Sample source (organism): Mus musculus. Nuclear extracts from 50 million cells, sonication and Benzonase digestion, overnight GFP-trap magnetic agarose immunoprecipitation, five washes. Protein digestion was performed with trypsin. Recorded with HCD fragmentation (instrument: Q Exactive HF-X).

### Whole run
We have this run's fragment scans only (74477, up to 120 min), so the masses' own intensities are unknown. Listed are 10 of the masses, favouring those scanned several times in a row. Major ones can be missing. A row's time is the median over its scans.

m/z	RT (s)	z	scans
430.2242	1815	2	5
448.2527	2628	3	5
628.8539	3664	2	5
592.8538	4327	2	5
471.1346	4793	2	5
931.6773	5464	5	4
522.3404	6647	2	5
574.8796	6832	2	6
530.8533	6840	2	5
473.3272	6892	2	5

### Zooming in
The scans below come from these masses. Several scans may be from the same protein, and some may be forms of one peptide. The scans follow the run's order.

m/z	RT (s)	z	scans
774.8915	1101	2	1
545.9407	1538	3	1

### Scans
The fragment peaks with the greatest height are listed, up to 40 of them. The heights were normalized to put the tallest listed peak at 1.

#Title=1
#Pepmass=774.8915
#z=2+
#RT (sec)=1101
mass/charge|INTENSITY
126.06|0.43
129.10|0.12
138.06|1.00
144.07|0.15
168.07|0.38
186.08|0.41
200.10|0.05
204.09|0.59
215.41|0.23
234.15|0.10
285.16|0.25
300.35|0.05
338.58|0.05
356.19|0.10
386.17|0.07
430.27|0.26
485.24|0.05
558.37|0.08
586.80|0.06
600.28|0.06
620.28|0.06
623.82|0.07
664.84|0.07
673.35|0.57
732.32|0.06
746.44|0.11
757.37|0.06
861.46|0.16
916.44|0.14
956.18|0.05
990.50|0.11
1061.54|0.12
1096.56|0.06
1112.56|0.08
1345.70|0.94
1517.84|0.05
Ion assignments: y2 at 234.15, y4 at 430.27, y5 at 558.37, y7 at 746.44, y8 at 861.46, y9 at 990.50, y10 at 1061.54, y12²⁺ at 623.82, b3 at 285.16, b4 at 356.19, b5 at 485.24, b9 at 916.44, b11 at 1112.56, y11-NH3²⁺ at 586.80, a2 at 129.10, HexNAc fragment oxonium at 138.06, HexNAc fragment oxonium at 144.07, HexNAc-2H2O oxonium at 168.07, HexNAc-H2O oxonium at 186.08, HexNAc oxonium at 204.09, Y0²⁺ at 673.35, Y0 at 1345.70, internal-QA at 200.10, internal-GQAE at 386.17
Candidate: VGQAEDSTKPVSK and O-linked sugar of composition HexNAc1 (+203.079 Da), position not fixed by the fragments
Certainty: 0.90
Protein: Nuclear pore complex protein Nup214 (Nup214, Q80U93)

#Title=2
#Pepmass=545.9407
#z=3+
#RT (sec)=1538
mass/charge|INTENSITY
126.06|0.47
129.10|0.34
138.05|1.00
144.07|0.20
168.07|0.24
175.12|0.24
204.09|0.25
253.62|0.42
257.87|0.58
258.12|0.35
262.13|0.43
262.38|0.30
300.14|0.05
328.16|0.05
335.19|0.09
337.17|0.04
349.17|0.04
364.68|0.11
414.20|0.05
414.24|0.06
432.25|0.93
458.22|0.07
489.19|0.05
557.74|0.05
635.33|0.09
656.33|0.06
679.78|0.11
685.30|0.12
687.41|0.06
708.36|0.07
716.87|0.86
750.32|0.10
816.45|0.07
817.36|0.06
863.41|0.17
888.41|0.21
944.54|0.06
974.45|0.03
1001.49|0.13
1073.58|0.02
Ion assignments: y3 at 335.19, y4 at 432.25, y7 at 687.41, y8 at 816.45, y9 at 944.54, y10 at 1073.58, b5 at 489.19, b9 at 888.41, b10 at 1001.49, y1-H2O at 129.10, y4-H2O at 414.24, HexNAc fragment oxonium at 138.05, HexNAc fragment oxonium at 144.07, HexNAc-2H2O oxonium at 168.07, HexNAc oxonium at 204.09, Y0²⁺ at 716.87
Candidate: TGNSEKEAALPSTK and O-linked sugar of composition HexNAc1 (+203.079 Da), position not fixed by the fragments
Certainty: 0.90
Protein: Pre-mRNA 3'-end-processing factor FIP1 (Fip1l1, Q9D824)

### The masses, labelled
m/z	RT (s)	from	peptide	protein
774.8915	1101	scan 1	VGQAEDSTKPVSK and O-linked sugar of composition HexNAc1 (+203.079 Da), position not fixed by the fragments	Nup214
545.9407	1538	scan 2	TGNSEKEAALPSTK + O-linked sugar of composition HexNAc1 (+203.079 Da) (site open)	Fip1l1